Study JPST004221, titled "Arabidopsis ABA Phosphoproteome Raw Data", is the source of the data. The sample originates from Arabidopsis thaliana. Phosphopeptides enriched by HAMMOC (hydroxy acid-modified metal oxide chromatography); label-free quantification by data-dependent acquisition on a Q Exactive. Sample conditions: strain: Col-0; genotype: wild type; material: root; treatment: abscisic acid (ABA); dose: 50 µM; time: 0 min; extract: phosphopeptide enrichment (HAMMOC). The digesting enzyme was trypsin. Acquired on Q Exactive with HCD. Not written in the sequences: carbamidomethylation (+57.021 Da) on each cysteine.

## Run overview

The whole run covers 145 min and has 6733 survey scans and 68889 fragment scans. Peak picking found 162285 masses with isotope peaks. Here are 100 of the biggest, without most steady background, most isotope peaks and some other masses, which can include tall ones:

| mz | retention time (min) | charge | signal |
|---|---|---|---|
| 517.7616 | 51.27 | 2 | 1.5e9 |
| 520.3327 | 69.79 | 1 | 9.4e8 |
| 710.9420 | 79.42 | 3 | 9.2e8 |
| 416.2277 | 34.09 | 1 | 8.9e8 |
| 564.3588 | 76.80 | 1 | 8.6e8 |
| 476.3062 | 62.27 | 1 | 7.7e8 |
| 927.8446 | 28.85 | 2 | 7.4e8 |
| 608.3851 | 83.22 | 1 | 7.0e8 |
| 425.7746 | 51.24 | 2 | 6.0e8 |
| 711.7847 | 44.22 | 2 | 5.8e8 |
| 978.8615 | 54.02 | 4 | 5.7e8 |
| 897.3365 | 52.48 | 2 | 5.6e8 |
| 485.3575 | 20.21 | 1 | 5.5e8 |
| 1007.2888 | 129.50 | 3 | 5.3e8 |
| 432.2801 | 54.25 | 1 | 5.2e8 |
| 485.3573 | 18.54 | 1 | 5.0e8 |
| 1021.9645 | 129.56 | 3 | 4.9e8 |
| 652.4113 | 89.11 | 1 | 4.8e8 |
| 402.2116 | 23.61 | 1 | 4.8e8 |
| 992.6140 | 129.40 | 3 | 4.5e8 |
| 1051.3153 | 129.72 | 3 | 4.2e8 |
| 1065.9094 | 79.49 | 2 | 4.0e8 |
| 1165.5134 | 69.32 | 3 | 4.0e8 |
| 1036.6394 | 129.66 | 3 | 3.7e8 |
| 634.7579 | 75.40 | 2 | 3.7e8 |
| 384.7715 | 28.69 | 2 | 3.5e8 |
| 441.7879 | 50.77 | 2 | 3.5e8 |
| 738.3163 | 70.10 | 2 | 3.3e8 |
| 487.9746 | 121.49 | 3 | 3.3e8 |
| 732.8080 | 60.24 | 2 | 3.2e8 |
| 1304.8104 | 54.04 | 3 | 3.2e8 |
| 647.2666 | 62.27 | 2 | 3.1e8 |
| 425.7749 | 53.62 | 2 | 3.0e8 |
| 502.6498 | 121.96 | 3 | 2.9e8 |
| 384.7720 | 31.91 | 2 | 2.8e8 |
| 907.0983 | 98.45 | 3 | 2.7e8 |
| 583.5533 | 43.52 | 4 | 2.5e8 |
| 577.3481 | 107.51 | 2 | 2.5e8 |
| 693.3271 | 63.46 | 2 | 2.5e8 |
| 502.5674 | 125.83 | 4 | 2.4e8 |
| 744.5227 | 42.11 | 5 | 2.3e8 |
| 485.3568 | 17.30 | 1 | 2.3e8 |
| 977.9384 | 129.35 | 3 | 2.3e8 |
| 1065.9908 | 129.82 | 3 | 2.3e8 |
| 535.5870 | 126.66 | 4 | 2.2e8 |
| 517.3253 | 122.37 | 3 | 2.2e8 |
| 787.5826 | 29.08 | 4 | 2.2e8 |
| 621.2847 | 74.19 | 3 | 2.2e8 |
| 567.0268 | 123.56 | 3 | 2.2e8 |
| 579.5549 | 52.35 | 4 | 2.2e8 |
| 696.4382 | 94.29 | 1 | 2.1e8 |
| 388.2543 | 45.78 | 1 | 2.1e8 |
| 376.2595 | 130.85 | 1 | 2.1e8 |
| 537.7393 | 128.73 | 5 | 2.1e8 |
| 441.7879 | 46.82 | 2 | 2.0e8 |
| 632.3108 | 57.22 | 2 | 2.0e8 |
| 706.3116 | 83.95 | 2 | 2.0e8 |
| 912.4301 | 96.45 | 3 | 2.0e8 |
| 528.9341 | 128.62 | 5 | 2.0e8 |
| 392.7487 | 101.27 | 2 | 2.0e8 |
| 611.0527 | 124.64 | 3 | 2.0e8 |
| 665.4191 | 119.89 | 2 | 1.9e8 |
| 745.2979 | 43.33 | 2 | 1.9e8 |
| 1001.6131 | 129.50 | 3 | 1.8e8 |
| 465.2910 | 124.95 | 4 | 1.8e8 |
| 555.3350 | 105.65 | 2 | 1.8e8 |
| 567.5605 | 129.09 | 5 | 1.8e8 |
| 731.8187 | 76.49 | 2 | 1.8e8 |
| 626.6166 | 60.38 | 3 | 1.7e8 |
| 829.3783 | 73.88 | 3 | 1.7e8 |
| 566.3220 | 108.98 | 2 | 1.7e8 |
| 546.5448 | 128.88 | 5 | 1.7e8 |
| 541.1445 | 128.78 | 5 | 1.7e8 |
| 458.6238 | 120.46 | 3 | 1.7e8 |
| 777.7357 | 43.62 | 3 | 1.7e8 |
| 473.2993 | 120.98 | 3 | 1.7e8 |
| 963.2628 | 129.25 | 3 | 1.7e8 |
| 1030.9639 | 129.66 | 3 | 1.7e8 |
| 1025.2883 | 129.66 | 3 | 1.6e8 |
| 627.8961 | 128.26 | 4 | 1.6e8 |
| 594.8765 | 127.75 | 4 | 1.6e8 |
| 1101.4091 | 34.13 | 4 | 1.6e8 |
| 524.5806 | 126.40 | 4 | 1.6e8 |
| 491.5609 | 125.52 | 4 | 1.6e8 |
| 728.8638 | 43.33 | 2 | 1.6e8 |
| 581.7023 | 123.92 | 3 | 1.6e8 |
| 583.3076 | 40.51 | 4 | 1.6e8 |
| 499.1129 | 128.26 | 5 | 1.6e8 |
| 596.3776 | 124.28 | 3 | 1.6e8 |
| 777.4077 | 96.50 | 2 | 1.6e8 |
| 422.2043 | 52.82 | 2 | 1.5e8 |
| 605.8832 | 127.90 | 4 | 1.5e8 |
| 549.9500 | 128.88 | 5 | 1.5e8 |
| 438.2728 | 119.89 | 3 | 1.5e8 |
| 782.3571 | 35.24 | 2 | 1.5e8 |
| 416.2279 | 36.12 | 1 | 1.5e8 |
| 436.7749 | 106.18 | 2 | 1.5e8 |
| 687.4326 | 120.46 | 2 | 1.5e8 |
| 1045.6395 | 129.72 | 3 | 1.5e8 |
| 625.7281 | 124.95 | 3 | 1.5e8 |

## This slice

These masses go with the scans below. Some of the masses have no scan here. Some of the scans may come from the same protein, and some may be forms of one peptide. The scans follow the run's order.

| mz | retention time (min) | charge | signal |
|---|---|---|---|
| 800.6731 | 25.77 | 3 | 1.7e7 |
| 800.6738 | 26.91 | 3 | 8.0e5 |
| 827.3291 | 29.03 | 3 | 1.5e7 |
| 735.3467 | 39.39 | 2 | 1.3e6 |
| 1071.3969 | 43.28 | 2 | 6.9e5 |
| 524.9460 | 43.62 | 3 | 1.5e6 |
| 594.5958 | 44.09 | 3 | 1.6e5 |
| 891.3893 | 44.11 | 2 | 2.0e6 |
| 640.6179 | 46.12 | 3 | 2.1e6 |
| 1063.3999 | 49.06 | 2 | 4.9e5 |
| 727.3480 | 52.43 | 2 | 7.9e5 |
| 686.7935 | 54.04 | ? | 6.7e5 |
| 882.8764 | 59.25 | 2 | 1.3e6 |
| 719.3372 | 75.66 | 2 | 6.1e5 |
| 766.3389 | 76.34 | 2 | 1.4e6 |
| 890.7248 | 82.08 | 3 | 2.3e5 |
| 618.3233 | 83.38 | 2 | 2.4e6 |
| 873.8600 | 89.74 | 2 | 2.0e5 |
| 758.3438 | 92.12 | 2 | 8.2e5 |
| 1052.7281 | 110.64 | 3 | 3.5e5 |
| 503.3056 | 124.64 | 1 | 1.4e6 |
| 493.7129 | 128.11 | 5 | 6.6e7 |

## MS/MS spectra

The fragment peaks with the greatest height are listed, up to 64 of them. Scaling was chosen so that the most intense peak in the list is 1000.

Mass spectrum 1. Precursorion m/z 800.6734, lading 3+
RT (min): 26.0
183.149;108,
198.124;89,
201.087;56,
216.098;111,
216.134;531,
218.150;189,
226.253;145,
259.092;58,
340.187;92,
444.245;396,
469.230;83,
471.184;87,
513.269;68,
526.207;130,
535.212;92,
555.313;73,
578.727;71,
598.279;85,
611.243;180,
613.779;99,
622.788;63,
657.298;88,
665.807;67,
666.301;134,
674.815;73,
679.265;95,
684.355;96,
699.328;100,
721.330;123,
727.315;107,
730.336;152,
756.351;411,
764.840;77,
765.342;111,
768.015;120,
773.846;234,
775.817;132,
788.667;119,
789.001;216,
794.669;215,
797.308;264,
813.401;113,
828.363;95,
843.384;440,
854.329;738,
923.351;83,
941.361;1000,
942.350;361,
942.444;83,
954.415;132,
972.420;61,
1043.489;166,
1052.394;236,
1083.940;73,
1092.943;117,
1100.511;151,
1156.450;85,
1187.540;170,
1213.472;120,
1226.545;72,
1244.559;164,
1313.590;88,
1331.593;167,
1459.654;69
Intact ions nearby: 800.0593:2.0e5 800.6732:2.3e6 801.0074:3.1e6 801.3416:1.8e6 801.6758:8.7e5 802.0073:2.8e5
Peak labels: 218.150 y2 +AK, 444.245 y4 +PE, 611.243 y5 +S[Phospho], 797.308 y7 +GE, 854.329 y8 +G, 941.361 y9 +S, 471.184 y9++, 535.212 y10++ +Q, 1156.450 y11 +S, 578.727 y11++, 1213.472 y12 +G, 679.265 y14++ +GS, 923.351 y18++, 1092.943 y21++ +PIE, 216.134 b2 +SK, 555.313 b5 +PIE, 684.355 b6 +E, 813.401 b7 +E, 942.444 b8 +E, 1043.489 b9 +T, 1100.511 b10 +G, 1187.540 b11 +S, 1244.559 b12 +G, 622.788 b12++, 1331.593 b13 +S, 666.301 b13++, 1459.654 b14 +Q, 730.336 b14++, 773.846 b15++ +S, 513.269 y5-H3PO4, 699.328 y7-H3PO4, 756.351 y8-H3PO4, 843.384 y9-H3PO4, 1052.394 y10-NH3, 526.207 y10-H2O++, 1083.940 y21-H2O++, 198.124 b2-H2O, 1226.545 b12-H2O, 613.779 b12-H2O++, 1313.590 b13-H2O, 657.298 b13-H2O++, 721.330 b14-H2O++, 764.840 b15-H2O++, 768.015 precursor-H3PO4+++, 794.669 precursor-H2O+++, 201.087 EA internal, 216.098 SQ internal, 259.092 EE internal, 340.187 PIE internal, 469.230 PIEE internal, 727.315 PIEEEE internal, 765.342 b15-H2O++ 13C
Peptide call: SKPIEEEETGSGSQSGGES[Phospho]PEAK (0.99)
Protein: hypothetical protein (AT9943_LOCUS3133, A0A7G2E0N8)

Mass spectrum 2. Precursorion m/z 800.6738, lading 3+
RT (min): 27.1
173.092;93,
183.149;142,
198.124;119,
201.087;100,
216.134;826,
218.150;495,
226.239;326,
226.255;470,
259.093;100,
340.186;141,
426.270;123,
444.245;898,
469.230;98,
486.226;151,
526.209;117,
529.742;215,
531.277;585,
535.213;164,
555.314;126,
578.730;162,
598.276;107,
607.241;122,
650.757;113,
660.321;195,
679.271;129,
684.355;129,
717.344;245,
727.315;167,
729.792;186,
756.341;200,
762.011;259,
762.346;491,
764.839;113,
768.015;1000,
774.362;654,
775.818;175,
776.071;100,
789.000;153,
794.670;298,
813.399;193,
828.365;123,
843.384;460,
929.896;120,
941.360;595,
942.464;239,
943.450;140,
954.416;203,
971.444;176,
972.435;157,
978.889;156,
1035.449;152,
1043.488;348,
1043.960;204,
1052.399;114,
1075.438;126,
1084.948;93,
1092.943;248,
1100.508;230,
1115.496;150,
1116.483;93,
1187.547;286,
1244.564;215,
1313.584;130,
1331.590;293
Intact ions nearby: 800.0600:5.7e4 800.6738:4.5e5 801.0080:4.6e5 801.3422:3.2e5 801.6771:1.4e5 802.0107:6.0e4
The same precursor as scan 1. A modification may sit on another residue here, which would move the fragments between the two sites. Shared peaks include that scan's b13, y2, y4, y9, y10++, y11++, y14++ and y21++.
Peak labels: 218.150 y2 +AK, 444.245 y4 +PE, 531.277 y5 +S, 660.321 y6 +E, 717.344 y7 +G, 774.362 y8 +G, 941.360 y9 +S[Phospho], 535.213 y10++ +Q, 578.730 y11++ +S, 607.241 y12++ +G, 650.757 y13++ +S, 679.271 y14++ +G, 729.792 y15++ +T, 1092.943 y21++, 216.134 b2 +SK, 426.270 b4 +PI, 555.314 b5 +E, 684.355 b6 +E, 813.399 b7 +E, 1043.488 b9 +ET, 1100.508 b10 +G, 1187.547 b11 +S, 1244.564 b12 +G, 1331.590 b13 +S, 978.889 b19++, 843.384 y9-H3PO4, 971.444 y10-H3PO4, 1052.399 y10-NH3, 486.226 y10-H3PO4++, 526.209 y10-H2O++, 529.742 y11-H3PO4++, 1115.496 y12-H3PO4, 1043.960 y21-H3PO4++, 198.124 b2-H2O, 1313.584 b13-H2O, 764.839 b15-H3PO4++, 929.896 b19-H3PO4++, 768.015 precursor-H3PO4+++, 794.670 precursor-H2O+++, 173.092 EA-CO internal, 201.087 EA internal, 259.093 EE internal, 340.186 PIE internal, 469.230 PIEE internal, 598.276 PIEEE internal, 727.315 PIEEEE internal
Peptide call: SKPIEEEETGSGSQS[Phospho]GGESPEAK (0.99)
Protein: hypothetical protein (AT9943_LOCUS3133, A0A7G2E0N8)

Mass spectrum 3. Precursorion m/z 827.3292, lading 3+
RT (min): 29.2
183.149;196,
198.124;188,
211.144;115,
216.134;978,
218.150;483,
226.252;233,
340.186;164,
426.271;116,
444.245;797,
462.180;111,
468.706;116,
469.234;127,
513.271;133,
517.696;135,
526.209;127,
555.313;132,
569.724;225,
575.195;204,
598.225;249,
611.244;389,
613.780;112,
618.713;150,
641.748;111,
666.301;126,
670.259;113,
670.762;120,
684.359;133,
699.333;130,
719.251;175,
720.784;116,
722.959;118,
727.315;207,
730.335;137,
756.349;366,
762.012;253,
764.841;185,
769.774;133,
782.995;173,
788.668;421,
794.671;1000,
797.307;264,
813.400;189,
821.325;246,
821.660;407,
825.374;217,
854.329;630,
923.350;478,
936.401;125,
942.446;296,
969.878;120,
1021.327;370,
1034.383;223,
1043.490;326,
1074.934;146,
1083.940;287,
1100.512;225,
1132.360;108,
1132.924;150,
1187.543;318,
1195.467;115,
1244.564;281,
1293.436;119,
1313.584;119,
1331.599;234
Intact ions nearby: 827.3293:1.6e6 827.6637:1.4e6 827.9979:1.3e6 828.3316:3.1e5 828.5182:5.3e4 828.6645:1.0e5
Against scan 2, the neutral mass is about 79.97 Da heavier. The peaks in common include scan 2's b7, b9, b10, b11, b12, b13, y2 and y4. Moved by the same mass, divided by the ion's charge: that scan's y5 to 611.244, y7 to 797.307, y8 to 854.329, y9 to 1021.327, y10++ to 575.195.
Peak labels: 218.150 y2 +AK, 444.245 y4 +PE, 611.244 y5 +S[Phospho], 797.307 y7 +GE, 854.329 y8 +G, 1021.327 y9 +S[Phospho], 575.195 y10++ +Q, 618.713 y11++ +S, 1293.436 y12 +G, 719.251 y14++ +GS, 769.774 y15++ +T, 1132.924 y21++, 216.134 b2 +SK, 426.271 b4 +PI, 555.313 b5 +E, 684.359 b6 +E, 813.400 b7 +E, 942.446 b8 +E, 1043.490 b9 +T, 1100.512 b10 +G, 1187.543 b11 +S, 1244.564 b12 +G, 1331.599 b13 +S, 666.301 b13++, 730.335 b14++ +Q, 513.271 y5-H3PO4, 699.333 y7-H3PO4, 756.349 y8-H3PO4, 923.350 y9-H3PO4, 462.180 y9-H3PO4++, 1132.360 y10-NH3, 526.209 y10-H3PO4++, 569.724 y11-H3PO4++, 1195.467 y12-H3PO4, 641.748 y13-H3PO4++, 670.259 y14-H3PO4++, 720.784 y15-H3PO4++, 1083.940 y21-H3PO4++, 198.124 b2-H2O, 613.780 b12-H2O++, 1313.584 b13-H2O, 764.841 b15-H3PO4++, 969.878 b19-H3PO4++, 794.671 precursor-H3PO4+++, 821.325 precursor-H2O+++, 821.660 precursor-NH3+++, 183.149 PI-CO internal, 211.144 PI internal, 340.186 PIE internal, 727.315 PIEEEE internal, 670.762 y14-H3PO4++ 13C
Peptide call: SKPIEEEETGSGSQS[Phospho]GGES[Phospho]PEAK (0.99)
Protein: hypothetical protein (AT9943_LOCUS3133, A0A7G2E0N8)

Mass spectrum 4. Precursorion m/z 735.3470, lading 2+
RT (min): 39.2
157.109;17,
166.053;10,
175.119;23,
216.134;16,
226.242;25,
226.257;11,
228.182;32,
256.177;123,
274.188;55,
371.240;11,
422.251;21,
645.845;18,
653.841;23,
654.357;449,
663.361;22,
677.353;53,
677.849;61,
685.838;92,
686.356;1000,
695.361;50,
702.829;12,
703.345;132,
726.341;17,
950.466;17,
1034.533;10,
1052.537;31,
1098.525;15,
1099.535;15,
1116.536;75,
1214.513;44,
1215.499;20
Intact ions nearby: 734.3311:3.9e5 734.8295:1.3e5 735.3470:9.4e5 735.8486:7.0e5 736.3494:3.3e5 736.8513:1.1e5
Peak labels: 175.119 y1 +R, 274.188 y2 +V, 950.466 y8, 1214.513 y10 +PS[Phospho], 256.177 b2 +RV, 157.109 y1-H2O, 1116.536 y10-H3PO4, 422.251 b4-H3PO4, 1098.525 b10-H3PO4, 228.182 a2, 686.356 precursor-H3PO4++, 703.345 precursor-CH4SO++, 726.341 precursor-H2O++, 1099.535 b10-H3PO4 13C
Peptide call: RVPS[Phospho]TVAM[Oxidation]EEVR (0.90)
Protein: Phosphatidylinositol 4-kinase beta 1 (PI4KB1, Q9FMJ0)

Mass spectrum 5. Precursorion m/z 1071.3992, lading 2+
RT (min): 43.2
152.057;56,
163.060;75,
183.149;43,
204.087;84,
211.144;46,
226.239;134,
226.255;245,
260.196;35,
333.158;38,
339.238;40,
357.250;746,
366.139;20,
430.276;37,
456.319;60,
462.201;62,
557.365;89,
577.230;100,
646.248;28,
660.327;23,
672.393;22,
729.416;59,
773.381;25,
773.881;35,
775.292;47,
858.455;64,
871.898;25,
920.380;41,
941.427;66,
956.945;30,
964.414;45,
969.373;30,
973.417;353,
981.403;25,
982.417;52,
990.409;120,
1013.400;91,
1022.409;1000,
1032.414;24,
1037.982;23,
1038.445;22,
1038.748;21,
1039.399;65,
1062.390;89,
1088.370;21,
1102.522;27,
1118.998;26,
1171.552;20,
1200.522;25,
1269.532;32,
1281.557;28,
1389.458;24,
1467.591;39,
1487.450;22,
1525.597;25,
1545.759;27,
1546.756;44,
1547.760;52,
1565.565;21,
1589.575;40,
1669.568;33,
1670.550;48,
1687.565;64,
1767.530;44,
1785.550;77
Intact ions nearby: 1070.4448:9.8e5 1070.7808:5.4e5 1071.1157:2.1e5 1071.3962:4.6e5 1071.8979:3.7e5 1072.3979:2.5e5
Peak labels: 260.196 y2 +LK, 357.250 y3 +P, 456.319 y4 +V, 557.365 y5 +T, 672.393 y6 +D, 729.416 y7 +G, 858.455 y8 +E, 1102.522 y10 +ED, 1269.532 y11 +S[Phospho], 1565.565 y13 +S[Phospho]E, 969.373 y16++ +KED, 333.158 b3 +M[Oxidation]GK, 462.201 b4 +E, 577.230 b5 +D, 1785.550 b15, 339.238 y3-H2O, 1171.552 y11-H3PO4, 1467.591 y13-H3PO4, 920.380 y16-H3PO4++, 646.248 b6-H3PO4, 775.292 b7-H3PO4, 1487.450 b13-H3PO4, 1687.565 b15-H3PO4, 1767.530 b15-H2O, 1022.409 precursor-H3PO4++, 1039.399 precursor-CH4SO++, 1062.390 precursor-H2O++, 183.149 PL-CO internal, 211.144 PL internal
Peptide call: M[Oxidation]GKEDS[Phospho]ES[Phospho]EDEGDTVPLK (0.99)
Protein: Homeobox protein HAT3.1 (HAT3.1, Q04996)

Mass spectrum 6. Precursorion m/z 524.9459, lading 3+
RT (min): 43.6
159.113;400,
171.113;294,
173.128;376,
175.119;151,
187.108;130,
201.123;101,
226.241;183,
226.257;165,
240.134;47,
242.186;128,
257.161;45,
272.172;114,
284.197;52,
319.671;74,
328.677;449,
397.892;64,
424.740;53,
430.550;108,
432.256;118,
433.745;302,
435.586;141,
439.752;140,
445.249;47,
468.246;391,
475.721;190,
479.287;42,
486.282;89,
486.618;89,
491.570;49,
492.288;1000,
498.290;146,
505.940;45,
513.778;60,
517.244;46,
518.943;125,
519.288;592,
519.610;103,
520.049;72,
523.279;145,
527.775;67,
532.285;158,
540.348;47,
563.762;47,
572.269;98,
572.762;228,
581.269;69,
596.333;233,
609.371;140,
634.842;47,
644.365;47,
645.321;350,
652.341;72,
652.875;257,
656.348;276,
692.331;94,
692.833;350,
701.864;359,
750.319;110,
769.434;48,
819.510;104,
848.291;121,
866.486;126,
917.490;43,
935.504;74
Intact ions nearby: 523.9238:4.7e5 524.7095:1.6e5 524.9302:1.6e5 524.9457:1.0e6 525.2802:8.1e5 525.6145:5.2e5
Peak labels: 175.119 y1 +R, 432.256 y4 +SAV, 519.288 y5 +S, 656.348 y6 +H, 328.677 y6++, 769.434 y7 +L, 866.486 y8 +P, 433.745 y8++, 517.244 y9++ +S[Phospho], 581.269 y10++ +Q, 645.321 y11++ +K, 430.550 y11+++, 701.864 y12++ +L, 468.246 y12+++, 505.940 y13+++ +I, 171.113 b2 +GI, 284.197 b3 +L, 540.348 b5 +KQ, 917.490 b8 +S[Phospho]PL, 527.775 b9++ +H, 257.161 y2-NH3, 319.671 y6-H2O++, 424.740 y8-H2O++, 935.504 y9-H3PO4, 532.285 y10-H3PO4++, 572.269 y10-H2O++, 572.762 y10-NH3++, 596.333 y11-H3PO4++, 652.875 y12-H3PO4++, 609.371 b6-H3PO4, 819.510 b8-H3PO4, 492.288 precursor-H3PO4+++, 518.943 precursor-H2O+++, 242.186 LK internal
Peptide call: GILKQS[Phospho]PLHSSAVR (0.99)
Protein: hypothetical protein (AT9943_LOCUS11677, A0A7G2EPF5)

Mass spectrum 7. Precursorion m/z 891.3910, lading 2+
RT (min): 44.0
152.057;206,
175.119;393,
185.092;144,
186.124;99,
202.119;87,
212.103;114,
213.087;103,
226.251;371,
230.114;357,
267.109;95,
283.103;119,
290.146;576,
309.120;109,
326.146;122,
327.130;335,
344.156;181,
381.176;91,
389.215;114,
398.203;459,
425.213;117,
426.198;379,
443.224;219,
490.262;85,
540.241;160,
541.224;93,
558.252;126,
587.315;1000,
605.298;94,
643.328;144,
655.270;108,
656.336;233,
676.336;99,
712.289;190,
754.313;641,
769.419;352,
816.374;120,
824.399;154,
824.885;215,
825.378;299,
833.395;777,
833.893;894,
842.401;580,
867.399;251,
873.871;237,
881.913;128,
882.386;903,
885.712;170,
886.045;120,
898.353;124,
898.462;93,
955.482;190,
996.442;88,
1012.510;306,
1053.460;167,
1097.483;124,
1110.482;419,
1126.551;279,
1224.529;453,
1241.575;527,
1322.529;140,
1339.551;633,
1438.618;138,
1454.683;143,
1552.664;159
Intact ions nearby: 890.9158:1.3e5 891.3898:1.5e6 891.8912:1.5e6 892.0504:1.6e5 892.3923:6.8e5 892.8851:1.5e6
Peak labels: 175.119 y1 +R, 290.146 y2 +D, 389.215 y3 +V, 490.262 y4 +T, 587.315 y5 +P, 754.313 y6 +S[Phospho], 867.399 y7 +I, 996.442 y8 +E, 1053.460 y9 +G, 1110.482 y10 +G, 1224.529 y11 +N, 1339.551 y12 +D, 1438.618 y13 +V, 1552.664 y14 +N, 230.114 b2 +QT, 344.156 b3 +N, 443.224 b4 +V, 558.252 b5 +D, 656.336 y6-H3PO4, 769.419 y7-H3PO4, 898.462 y8-H3PO4, 955.482 y9-H3PO4, 1012.510 y10-H3PO4, 1126.551 y11-H3PO4, 1241.575 y12-H3PO4, 1322.529 y12-NH3, 1454.683 y14-H3PO4, 212.103 b2-H2O, 213.087 b2-NH3, 326.146 b3-H2O, 327.130 b3-NH3, 425.213 b4-H2O, 426.198 b4-NH3, 540.241 b5-H2O, 541.224 b5-NH3, 655.270 b6-NH3, 712.289 b7-NH3, 898.353 b9-NH3, 1097.483 b11-H3PO4, 202.119 a2, 842.401 precursor-H3PO4++, 882.386 precursor-H2O++
Peptide call: QTNVDNGGEIS[Phospho]PTVDR (0.99)
Protein: Homeobox protein HAT3.1 (HAT3.1, Q04996)

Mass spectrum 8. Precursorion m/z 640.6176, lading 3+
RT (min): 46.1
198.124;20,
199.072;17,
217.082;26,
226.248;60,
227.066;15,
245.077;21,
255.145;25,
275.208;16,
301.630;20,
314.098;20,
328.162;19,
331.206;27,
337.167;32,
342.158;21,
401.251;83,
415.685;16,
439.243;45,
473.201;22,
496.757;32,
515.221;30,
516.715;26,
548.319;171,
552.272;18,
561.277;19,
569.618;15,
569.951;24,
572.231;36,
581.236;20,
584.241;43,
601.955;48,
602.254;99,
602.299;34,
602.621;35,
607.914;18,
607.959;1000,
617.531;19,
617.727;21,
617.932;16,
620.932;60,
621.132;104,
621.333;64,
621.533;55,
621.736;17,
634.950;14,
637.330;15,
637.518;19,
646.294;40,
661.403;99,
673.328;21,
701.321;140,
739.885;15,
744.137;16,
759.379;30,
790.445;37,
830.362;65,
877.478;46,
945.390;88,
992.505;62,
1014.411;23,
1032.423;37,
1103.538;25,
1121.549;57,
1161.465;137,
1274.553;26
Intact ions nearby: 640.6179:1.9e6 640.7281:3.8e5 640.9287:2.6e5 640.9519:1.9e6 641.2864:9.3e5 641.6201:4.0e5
Peak labels: 275.208 y2 +KK, 646.294 y5 +FGS[Phospho], 759.379 y6 +L, 515.221 b4, 602.254 b5 +S, 301.630 b5++, 701.321 b6 +V, 830.362 b7 +E, 415.685 b7++, 945.390 b8 +D, 473.201 b8++, 1032.423 b9 +S, 516.715 b9++, 1161.465 b10 +E, 581.236 b10++, 1274.553 b11 +L, 401.251 y4-H3PO4, 548.319 y5-H3PO4, 661.403 y6-H3PO4, 331.206 y6-H3PO4++, 790.445 y7-H3PO4, 877.478 y8-H3PO4, 439.243 y8-H3PO4++, 992.505 y9-H3PO4, 496.757 y9-H3PO4++, 1121.549 y10-H3PO4, 561.277 y10-H3PO4++, 584.241 b5-H2O, 342.158 b6-H2O++, 1014.411 b9-H2O, 572.231 b10-H2O++, 673.328 a6, 607.959 precursor-H3PO4+++, 199.072 SE-H2O internal, 217.082 SE internal, 227.066 ED-H2O internal, 245.077 ED internal
Peptide call: DRDQSVEDSELFGS[Phospho]KK (0.99)
Protein: Phosphatidylinositol 4-kinase beta 1 (PI4KB1, Q9FMJ0)

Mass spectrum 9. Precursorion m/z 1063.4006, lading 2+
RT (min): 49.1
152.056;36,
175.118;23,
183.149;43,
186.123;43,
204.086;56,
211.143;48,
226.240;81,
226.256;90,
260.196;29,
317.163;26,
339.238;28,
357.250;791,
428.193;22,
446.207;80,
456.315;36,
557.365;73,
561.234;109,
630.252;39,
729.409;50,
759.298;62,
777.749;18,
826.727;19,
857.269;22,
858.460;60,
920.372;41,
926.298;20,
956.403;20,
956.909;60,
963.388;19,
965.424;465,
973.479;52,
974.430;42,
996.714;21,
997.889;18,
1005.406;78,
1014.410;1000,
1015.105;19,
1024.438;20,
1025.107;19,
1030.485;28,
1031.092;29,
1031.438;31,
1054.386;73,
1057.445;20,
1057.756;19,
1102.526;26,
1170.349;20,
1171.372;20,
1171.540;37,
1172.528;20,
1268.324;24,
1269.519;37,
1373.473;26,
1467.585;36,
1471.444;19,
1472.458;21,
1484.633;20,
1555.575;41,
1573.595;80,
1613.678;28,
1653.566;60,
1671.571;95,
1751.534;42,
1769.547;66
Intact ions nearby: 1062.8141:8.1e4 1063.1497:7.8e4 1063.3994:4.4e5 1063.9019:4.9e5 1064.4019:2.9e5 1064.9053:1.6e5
Relative to scan 5, the neutral mass is about 16.00 Da lighter. The peaks in common include that scan's y2, y3, y4, y5, y7, y8, y10 and y11. Shifted by that mass: that scan's b3 to 317.163, b4 to 446.207, b5 to 561.234, b15 to 1769.547.
Peak labels: 260.196 y2 +LK, 357.250 y3 +P, 456.315 y4 +V, 557.365 y5 +T, 729.409 y7 +GD, 858.460 y8 +E, 973.479 y9 +D, 1102.526 y10 +E, 1269.519 y11 +S[Phospho], 997.889 y17++, 317.163 b3 +MGK, 446.207 b4 +E, 561.234 b5 +D, 857.269 b7 +S[Phospho]E, 1268.324 b10 +S[Phospho]ED, 1769.547 b15, 339.238 y3-H2O, 1171.540 y11-H3PO4, 1467.585 y13-H3PO4, 920.372 y16-H3PO4++, 428.193 b4-H2O, 630.252 b6-H3PO4, 759.298 b7-H3PO4, 926.298 b8-H3PO4, 1170.349 b10-H3PO4, 1471.444 b13-H3PO4, 826.727 b14-H2O++, 1671.571 b15-H3PO4, 1751.534 b15-H2O, 1014.410 precursor-H3PO4++, 1054.386 precursor-H2O++, 183.149 PL-CO internal, 186.123 GK internal, 211.143 PL internal, 1472.458 b13-H3PO4 13C
Peptide call: MGKEDS[Phospho]ES[Phospho]EDEGDTVPLK (0.99)
Protein: Homeobox protein HAT3.1 (HAT3.1, Q04996)

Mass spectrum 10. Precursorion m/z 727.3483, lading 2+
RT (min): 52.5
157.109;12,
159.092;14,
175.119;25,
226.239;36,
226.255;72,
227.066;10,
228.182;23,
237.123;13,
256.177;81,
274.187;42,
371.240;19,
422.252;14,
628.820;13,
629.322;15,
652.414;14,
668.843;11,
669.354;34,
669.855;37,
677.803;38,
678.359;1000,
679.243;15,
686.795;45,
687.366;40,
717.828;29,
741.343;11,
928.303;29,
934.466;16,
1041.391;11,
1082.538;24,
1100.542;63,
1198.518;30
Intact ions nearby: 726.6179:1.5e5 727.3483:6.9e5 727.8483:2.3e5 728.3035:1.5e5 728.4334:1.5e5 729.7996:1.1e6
Relative to scan 4, this peptide measures about 16.00 Da lighter. Recurring here: that scan's b2, y1 and y2. Shifted by that mass: that scan's y8 to 934.466, y10 to 1198.518.
Peak labels: 175.119 y1 +R, 274.187 y2 +V, 934.466 y8, 1198.518 y10 +PS[Phospho], 256.177 b2 +RV, 157.109 y1-H2O, 1100.542 y10-H3PO4, 422.252 b4-H3PO4, 1082.538 b10-H3PO4, 228.182 a2, 678.359 precursor-H3PO4++
Peptide call: RVPS[Phospho]TVAMEEVR (0.90)
Protein: Phosphatidylinositol 4-kinase beta 1 (PI4KB1, Q9FMJ0)

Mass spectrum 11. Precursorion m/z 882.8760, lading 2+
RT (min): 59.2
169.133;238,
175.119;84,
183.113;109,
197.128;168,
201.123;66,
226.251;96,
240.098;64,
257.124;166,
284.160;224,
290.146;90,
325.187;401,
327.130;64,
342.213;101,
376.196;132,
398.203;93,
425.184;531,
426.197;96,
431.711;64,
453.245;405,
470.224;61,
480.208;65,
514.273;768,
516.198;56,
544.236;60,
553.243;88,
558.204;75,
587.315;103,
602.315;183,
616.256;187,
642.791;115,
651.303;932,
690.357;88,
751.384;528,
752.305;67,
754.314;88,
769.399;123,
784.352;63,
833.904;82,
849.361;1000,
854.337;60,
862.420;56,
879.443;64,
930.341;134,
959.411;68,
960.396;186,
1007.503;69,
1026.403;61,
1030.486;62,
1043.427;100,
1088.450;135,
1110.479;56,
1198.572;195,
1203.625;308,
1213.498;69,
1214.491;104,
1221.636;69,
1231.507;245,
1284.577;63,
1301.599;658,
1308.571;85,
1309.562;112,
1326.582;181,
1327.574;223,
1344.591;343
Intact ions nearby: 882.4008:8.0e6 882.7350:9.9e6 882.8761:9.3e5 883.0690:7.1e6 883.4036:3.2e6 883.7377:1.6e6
Compared with scan 7, the neutral mass is about 17.03 Da lighter. Recurring here: scan 7's y1, y2, y5, y6 and y10. Moved by the same mass: scan 7's b3 to 327.130, b4 to 426.197.
Peak labels: 175.119 y1 +R, 290.146 y2 +D, 587.315 y5 +PTV, 754.314 y6 +S[Phospho], 1110.479 y10, 327.130 b3 +[Gln->pyro-Glu]-QTN, 426.197 b4 +V, 398.203 a4
Peptide call: [Gln->pyro-Glu]-QTNVDNGGEIS[Phospho]PTVDR (0.90)
Protein: Homeobox protein HAT3.1 (HAT3.1, Q04996)

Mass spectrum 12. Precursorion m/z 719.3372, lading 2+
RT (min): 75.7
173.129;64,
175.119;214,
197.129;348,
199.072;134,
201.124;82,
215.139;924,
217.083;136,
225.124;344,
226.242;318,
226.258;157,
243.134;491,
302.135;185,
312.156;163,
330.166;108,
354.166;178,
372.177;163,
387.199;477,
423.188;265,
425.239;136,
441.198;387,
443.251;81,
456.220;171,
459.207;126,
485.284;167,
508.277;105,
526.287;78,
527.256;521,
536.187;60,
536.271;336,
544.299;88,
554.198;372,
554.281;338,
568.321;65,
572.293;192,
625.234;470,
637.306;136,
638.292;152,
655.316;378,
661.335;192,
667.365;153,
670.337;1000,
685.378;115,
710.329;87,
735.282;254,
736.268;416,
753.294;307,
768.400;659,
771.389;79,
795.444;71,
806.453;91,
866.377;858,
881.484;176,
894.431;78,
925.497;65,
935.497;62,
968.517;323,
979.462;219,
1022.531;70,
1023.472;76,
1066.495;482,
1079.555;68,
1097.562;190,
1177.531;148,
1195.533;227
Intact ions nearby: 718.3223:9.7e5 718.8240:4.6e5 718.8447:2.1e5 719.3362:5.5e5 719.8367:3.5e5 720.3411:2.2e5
Peak labels: 175.119 y1 +R, 387.199 y3 +PD, 554.198 y4 +S[Phospho], 625.234 y5 +A, 753.294 y6 +Q, 866.377 y7 +L, 979.462 y8 +L, 1066.495 y9 +S, 1195.533 y10 +E, 243.134 b2 +EL, 372.177 b3 +E, 459.207 b4 +S, 572.293 b5 +L, 685.378 b6 +L, 456.220 y4-H3PO4, 536.187 y4-H2O, 527.256 y5-H3PO4, 655.316 y6-H3PO4, 735.282 y6-H2O, 736.268 y6-NH3, 768.400 y7-H3PO4, 881.484 y8-H3PO4, 968.517 y9-H3PO4, 1097.562 y10-H3PO4, 1177.531 y10-H2O, 225.124 b2-H2O, 354.166 b3-H2O, 441.198 b4-H2O, 554.281 b5-H2O, 667.365 b6-H2O, 215.139 a2, 544.299 a5, 710.329 precursor-H2O++, 173.129 SL-CO internal, 199.072 ES-H2O internal, 201.124 SL internal, 217.083 ES internal, 312.156 LES-H2O internal, 330.166 LES internal, 443.251 LESL internal
Peptide call: ELESLLQAS[Phospho]PDR (0.99)
Protein: non-specific serine/threonine protein kinase (T20L15_220, Q9LZV1)

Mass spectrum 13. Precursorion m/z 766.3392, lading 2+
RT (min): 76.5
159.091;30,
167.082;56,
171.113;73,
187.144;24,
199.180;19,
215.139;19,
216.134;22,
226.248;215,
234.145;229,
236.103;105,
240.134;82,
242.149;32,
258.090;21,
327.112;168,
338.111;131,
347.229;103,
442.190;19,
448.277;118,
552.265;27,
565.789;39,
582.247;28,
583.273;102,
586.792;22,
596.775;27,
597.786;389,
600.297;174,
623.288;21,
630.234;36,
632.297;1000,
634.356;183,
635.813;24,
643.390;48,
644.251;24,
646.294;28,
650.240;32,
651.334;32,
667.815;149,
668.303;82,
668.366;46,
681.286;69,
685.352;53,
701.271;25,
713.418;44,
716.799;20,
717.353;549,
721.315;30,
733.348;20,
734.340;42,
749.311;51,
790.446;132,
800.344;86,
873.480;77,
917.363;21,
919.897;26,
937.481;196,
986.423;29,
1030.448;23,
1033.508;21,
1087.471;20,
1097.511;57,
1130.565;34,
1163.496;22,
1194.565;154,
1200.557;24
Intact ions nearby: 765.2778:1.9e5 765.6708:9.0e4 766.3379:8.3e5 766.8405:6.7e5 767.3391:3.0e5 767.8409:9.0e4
Peak labels: 234.145 y2 +SK, 347.229 y3 +L, 448.277 y4 +T, 634.356 y5 +W, 790.446 y7 +GV, 937.481 y8 +M[Oxidation], 1097.511 y9 +C, 1194.565 y10 +P, 597.786 y10++, 681.286 y11++ +S[Phospho], 716.799 y12++ +A, 171.113 b2 +VA, 338.111 b3 +S[Phospho], 216.134 y2-H2O, 873.480 y8-CH4SO, 1033.508 y9-CH4SO, 1130.565 y10-CH4SO, 565.789 y10-CH4SO++, 632.297 y11-H3PO4++, 667.815 y12-H3PO4++, 240.134 b3-H3PO4, 644.251 b6-H3PO4, 701.271 b7-H3PO4, 800.344 b8-H3PO4, 986.423 b9-H3PO4, 1087.471 b10-H3PO4, 1200.557 b11-H3PO4, 717.353 precursor-H3PO4++, 734.340 precursor-CH4SO++, 187.144 TL-CO internal, 215.139 TL internal, 258.090 PC internal, 159.091 imm W
Peptide call: VAS[Phospho]PCM[Oxidation]GVWTLSK (0.99)
Protein: hypothetical protein (AT9943_LOCUS3133, A0A7G2E0N8)

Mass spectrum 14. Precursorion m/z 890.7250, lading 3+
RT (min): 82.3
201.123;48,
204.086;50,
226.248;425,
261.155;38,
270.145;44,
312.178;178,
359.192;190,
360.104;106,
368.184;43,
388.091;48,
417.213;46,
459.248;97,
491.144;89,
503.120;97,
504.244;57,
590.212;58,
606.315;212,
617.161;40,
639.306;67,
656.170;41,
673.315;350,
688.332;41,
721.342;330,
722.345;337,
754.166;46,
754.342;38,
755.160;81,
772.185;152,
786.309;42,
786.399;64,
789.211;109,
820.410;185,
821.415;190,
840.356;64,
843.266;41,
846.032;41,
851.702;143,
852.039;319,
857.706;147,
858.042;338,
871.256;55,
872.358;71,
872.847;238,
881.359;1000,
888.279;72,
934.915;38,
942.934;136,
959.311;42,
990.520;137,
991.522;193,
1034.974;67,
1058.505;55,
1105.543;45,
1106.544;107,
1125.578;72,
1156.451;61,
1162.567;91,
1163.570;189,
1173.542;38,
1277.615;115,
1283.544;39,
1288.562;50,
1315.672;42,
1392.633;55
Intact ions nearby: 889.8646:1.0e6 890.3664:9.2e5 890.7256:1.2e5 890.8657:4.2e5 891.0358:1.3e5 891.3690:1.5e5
Peak labels: 261.155 y2 +NK, 673.315 y6, 786.399 y7 +L, 1058.505 y10 +GSQ, 1173.542 y11 +D, 1288.562 y12 +D, 942.934 y18++, 1034.974 y20++ +PS, 201.123 b2 +SL, 786.309 b7, 1283.544 y24-NH3++, 270.145 b3-H2O, 417.213 b4-H2O, 504.244 b5-H3PO4, 688.332 b7-H3PO4
Peptide call: SLSFS[Phospho]PSPGTNVQDDGSQLPAEDNK (0.60); else SLS[Phospho]FSPSPGTNVQDDGSQLPAEDNK (0.20); else S[Phospho]LSFSPSPGTNVQDDGSQLPAEDNK (0.05)
Localization is not certain.
Protein: Phosphatidylinositol 4-kinase beta 1 (PI4KB1, Q9FMJ0)

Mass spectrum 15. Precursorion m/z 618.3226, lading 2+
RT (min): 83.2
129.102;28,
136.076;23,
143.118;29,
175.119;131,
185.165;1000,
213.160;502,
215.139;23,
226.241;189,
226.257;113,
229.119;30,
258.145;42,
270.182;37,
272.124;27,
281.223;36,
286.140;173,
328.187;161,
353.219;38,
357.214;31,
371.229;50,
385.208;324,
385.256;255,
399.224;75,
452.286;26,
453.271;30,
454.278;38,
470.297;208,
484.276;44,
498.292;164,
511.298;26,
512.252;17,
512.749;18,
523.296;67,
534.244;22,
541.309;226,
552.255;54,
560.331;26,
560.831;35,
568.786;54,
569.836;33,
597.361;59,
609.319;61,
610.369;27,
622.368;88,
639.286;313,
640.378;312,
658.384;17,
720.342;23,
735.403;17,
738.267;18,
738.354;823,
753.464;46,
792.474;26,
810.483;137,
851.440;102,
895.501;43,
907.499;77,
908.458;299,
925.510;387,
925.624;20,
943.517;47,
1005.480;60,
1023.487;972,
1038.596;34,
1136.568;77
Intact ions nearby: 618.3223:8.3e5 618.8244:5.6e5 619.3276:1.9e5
Peak labels: 175.119 y1 +R, 385.256 y3 +PL, 552.255 y4 +S[Phospho], 639.286 y5 +S, 738.354 y6 +V, 851.440 y7 +I, 908.458 y8 +G, 1023.487 y9 +D, 512.252 y9++, 1136.568 y10 +L, 568.786 y10++, 213.160 b2 +VL, 328.187 b3 +D, 385.208 b4 +G, 498.292 b5 +I, 597.361 b6 +V, 454.278 y4-H3PO4, 534.244 y4-H2O, 541.309 y5-H3PO4, 640.378 y6-H3PO4, 720.342 y6-H2O, 753.464 y7-H3PO4, 810.483 y8-H3PO4, 925.510 y9-H3PO4, 1005.480 y9-H2O, 1038.596 y10-H3PO4, 185.165 a2, 357.214 a4, 470.297 a5, 609.319 precursor-H2O++, 229.119 LD internal, 270.182 GIV internal, 286.140 LDG internal, 399.224 LDGI internal, 512.749 y9++ 13C
Peptide call: VLDGIVSS[Phospho]PLR (0.99)
Protein: hypothetical protein (AT9943_LOCUS5938, A0A5S9WVU0)

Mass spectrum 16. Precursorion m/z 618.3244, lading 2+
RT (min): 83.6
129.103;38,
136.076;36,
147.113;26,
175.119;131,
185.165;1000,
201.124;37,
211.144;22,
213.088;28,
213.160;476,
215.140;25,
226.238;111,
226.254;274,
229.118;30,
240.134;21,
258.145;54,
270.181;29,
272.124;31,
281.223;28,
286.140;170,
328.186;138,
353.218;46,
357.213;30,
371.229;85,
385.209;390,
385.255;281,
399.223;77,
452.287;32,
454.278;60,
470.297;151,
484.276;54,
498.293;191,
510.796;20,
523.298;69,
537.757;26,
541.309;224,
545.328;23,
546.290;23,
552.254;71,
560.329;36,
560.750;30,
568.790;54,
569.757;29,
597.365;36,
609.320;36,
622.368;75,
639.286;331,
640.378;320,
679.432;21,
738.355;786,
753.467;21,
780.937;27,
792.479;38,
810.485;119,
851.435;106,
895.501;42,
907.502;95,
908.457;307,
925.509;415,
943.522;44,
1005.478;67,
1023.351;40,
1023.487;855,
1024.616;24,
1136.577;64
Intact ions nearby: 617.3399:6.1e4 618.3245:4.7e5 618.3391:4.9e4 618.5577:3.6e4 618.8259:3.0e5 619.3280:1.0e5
The same precursor as scan 15 and at about the same time. Shared peaks include scan 15's y4, y5, y6, y7, y8, y9, y10 and y10++.
Peak labels: 175.119 y1 +R, 385.255 y3 +PL, 552.254 y4 +S[Phospho], 639.286 y5 +S, 738.355 y6 +V, 851.435 y7 +I, 908.457 y8 +G, 1023.487 y9 +D, 1136.577 y10 +L, 568.790 y10++, 213.160 b2 +VL, 328.186 b3 +D, 385.209 b4 +G, 498.293 b5 +I, 597.365 b6 +V, 454.278 y4-H3PO4, 541.309 y5-H3PO4, 640.378 y6-H3PO4, 753.467 y7-H3PO4, 810.485 y8-H3PO4, 925.509 y9-H3PO4, 1005.478 y9-H2O, 185.165 a2, 357.213 a4, 470.297 a5, 609.320 precursor-H2O++, 201.124 LD-CO internal, 211.144 PL internal, 229.118 LD internal, 270.181 GIV internal, 286.140 LDG internal, 399.223 LDGI internal
Peptide call: VLDGIVSS[Phospho]PLR (0.99)
Protein: hypothetical protein (AT9943_LOCUS5938, A0A5S9WVU0)

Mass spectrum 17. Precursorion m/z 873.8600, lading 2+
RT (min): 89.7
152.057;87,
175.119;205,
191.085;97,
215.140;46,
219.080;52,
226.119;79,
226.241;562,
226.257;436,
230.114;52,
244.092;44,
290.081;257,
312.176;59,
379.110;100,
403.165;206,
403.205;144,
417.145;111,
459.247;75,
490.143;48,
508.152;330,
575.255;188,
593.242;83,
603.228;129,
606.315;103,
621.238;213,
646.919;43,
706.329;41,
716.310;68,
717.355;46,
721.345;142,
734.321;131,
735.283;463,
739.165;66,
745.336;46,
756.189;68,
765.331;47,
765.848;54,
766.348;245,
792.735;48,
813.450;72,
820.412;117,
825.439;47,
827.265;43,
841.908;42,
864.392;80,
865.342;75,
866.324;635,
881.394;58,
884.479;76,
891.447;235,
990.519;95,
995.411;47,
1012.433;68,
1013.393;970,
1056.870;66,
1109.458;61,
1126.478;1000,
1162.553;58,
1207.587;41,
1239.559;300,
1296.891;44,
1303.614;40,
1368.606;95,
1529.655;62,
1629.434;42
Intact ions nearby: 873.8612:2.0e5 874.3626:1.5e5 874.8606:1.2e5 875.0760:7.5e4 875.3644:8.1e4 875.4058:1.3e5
Peak labels: 175.119 y1 +R, 403.205 y3 +NN, 575.255 y5 +GD, 735.283 y6 +C, 866.324 y7 +M, 1013.393 y8 +F, 1126.478 y9 +L, 1239.559 y10 +I, 1368.606 y11 +E, 219.080 b2 +SM, 379.110 b3 +C, 508.152 b4 +E, 621.238 b5 +I, 734.321 b6 +L, 881.394 b7 +F, 1012.433 b8 +M, 1109.458 y9-NH3, 490.143 b4-H2O, 603.228 b5-H2O, 716.310 b6-H2O, 191.085 a2, 593.242 a5, 706.329 a6, 865.342 precursor-NH3++, 290.081 CE internal, 403.165 CEI internal
Peptide call: SMCEILFMCGDNNR (0.99)
Protein: hypothetical protein (AT9943_LOCUS3133, A0A7G2E0N8)

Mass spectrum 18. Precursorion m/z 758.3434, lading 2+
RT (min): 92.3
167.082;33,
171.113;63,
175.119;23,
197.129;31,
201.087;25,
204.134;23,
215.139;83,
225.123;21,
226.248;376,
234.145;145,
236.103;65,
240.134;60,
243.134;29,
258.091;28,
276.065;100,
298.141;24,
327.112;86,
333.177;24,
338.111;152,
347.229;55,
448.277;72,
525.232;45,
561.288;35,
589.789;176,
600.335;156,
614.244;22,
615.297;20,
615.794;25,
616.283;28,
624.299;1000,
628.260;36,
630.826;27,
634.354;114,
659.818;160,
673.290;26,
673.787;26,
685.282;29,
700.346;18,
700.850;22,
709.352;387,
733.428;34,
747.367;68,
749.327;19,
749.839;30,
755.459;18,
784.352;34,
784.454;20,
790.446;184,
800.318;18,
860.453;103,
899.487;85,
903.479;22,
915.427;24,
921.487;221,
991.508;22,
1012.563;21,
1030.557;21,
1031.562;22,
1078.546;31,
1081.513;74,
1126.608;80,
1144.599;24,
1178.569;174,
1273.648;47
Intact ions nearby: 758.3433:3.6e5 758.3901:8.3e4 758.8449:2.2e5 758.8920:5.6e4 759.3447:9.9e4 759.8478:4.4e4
Against scan 13, the neutral mass is about 15.99 Da lighter. Shared peaks include scan 13's b2, b3, y2, y3, y4, y5 and y7. Moved by the same mass, divided by the ion's charge: scan 13's y8 to 921.487, y9 to 1081.513, y10 to 1178.569, y10++ to 589.789, y11++ to 673.290.
Peak labels: 234.145 y2 +SK, 347.229 y3 +L, 448.277 y4 +T, 634.354 y5 +W, 733.428 y6 +V, 790.446 y7 +G, 921.487 y8 +M, 1081.513 y9 +C, 1178.569 y10 +P, 589.789 y10++, 673.290 y11++ +S[Phospho], 171.113 b2 +VA, 338.111 b3 +S[Phospho], 903.479 y8-H2O, 624.299 y11-H3PO4++, 659.818 y12-H3PO4++, 240.134 b3-H3PO4, 628.260 b6-H3PO4, 685.282 b7-H3PO4, 784.352 b8-H3PO4, 709.352 precursor-H3PO4++, 197.129 TL-H2O internal, 215.139 TL internal, 258.091 PC internal, 673.787 y11++ 13C
Peptide call: VAS[Phospho]PCMGVWTLSK (0.99)
Protein: hypothetical protein (AT9943_LOCUS3133, A0A7G2E0N8)
Probable co-eluting peptide: DCINLDAIPNIEK, 2+, precursor 757.88. Ions: 276.065 b2, 600.335 y5, 784.454 y7, 899.487 y8, 915.427 b8, 1012.563 y9, 1126.608 y10

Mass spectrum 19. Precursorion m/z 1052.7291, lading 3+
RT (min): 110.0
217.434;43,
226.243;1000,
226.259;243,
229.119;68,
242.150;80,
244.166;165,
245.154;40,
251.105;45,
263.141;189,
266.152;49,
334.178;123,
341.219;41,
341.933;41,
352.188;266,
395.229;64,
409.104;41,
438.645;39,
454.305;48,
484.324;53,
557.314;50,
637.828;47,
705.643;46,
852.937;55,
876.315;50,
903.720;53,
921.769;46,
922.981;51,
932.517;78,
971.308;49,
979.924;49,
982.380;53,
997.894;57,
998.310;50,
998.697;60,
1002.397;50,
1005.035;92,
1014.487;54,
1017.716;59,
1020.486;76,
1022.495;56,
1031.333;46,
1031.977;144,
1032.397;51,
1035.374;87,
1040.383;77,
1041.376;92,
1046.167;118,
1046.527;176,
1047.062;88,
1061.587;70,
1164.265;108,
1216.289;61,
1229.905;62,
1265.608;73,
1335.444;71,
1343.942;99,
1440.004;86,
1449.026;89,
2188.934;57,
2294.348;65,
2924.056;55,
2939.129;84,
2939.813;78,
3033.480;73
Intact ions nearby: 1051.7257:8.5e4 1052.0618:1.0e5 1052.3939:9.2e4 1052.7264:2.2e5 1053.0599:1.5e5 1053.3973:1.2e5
Peak labels: -
Peptide call: no confident match

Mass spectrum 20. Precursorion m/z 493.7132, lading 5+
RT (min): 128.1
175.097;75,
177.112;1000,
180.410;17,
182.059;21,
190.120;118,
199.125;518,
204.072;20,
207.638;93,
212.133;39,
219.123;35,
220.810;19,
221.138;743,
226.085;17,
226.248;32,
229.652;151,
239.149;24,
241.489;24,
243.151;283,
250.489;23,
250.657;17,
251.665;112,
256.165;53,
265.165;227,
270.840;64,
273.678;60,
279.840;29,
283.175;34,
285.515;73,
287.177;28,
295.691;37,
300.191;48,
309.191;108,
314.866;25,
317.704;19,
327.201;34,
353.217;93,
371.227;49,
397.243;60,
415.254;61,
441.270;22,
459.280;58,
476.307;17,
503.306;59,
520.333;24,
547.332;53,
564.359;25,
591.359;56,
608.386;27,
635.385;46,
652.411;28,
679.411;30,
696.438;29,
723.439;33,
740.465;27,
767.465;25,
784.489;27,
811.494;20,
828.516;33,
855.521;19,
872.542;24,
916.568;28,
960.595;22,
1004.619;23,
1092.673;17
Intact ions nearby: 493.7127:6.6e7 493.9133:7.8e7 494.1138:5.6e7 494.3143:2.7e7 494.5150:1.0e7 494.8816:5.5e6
Peak labels: -
Peptide call: unassigned

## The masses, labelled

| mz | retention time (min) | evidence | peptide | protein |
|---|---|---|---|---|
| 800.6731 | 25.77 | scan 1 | SKPIEEEETGSGSQSGGES[Phospho]PEAK | hypothetical protein (A0A7G2E0N8) |
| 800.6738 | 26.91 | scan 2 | SKPIEEEETGSGSQS[Phospho]GGESPEAK | hypothetical protein (A0A7G2E0N8) |
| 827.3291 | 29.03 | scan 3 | SKPIEEEETGSGSQS[Phospho]GGES[Phospho]PEAK | hypothetical protein (A0A7G2E0N8) |
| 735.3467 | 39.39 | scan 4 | RVPS[Phospho]TVAM[Oxidation]EEVR | PI4KB1 |
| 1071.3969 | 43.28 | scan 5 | M[Oxidation]GKEDS[Phospho]ES[Phospho]EDEGDTVPLK | HAT3.1 |
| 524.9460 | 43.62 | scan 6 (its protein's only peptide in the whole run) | GILKQS[Phospho]PLHSSAVR | hypothetical protein (A0A7G2EPF5) (rests on one peptide) |
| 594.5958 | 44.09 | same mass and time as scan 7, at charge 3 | QTNVDNGGEIS[Phospho]PTVDR | HAT3.1 |
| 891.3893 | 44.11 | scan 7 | QTNVDNGGEIS[Phospho]PTVDR | HAT3.1 |
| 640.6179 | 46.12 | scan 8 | DRDQSVEDSELFGS[Phospho]KK | PI4KB1 |
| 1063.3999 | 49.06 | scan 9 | MGKEDS[Phospho]ES[Phospho]EDEGDTVPLK | HAT3.1 |
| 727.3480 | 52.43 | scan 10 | RVPS[Phospho]TVAMEEVR | PI4KB1 |
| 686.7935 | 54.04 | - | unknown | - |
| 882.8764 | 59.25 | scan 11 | [Gln->pyro-Glu]-QTNVDNGGEIS[Phospho]PTVDR | HAT3.1 |
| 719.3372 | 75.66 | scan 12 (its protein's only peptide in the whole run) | ELESLLQAS[Phospho]PDR | non-specific serine/threonine protein kinase (Q9LZV1) (rests on one peptide) |
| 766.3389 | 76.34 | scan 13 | VAS[Phospho]PCM[Oxidation]GVWTLSK | hypothetical protein (A0A7G2E0N8) |
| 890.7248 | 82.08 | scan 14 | SLSFS[Phospho]PSPGTNVQDDGSQLPAEDNK (site uncertain) | PI4KB1 |
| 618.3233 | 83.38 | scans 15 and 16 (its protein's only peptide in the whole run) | VLDGIVSS[Phospho]PLR | hypothetical protein (A0A5S9WVU0) (rests on one peptide) |
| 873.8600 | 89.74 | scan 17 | SMCEILFMCGDNNR | hypothetical protein (A0A7G2E0N8) |
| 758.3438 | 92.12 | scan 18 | VAS[Phospho]PCMGVWTLSK | hypothetical protein (A0A7G2E0N8) |
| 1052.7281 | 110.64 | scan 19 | unknown | - |
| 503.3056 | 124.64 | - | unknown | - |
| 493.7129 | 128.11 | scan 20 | unknown | - |

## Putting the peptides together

- Scans 1, 2, 3, 13, 17 and 18: 3 peptides of hypothetical protein (AT9943_LOCUS3133, A0A7G2E0N8). These scans cover residues 28-50, 177-189 and 213-226 of its 599 residues.
- Scans 4, 8, 10 and 14: 3 peptides of Phosphatidylinositol 4-kinase beta 1 (PI4KB1, Q9FMJ0). These scans cover residues 192-216, 501-516 and 782-793 of its 1121 residues.
- Scans 5, 7, 9 and 11: 2 peptides of Homeobox protein HAT3.1 (HAT3.1, Q04996). These scans cover residues 19-34 and 552-569 of its 723 residues.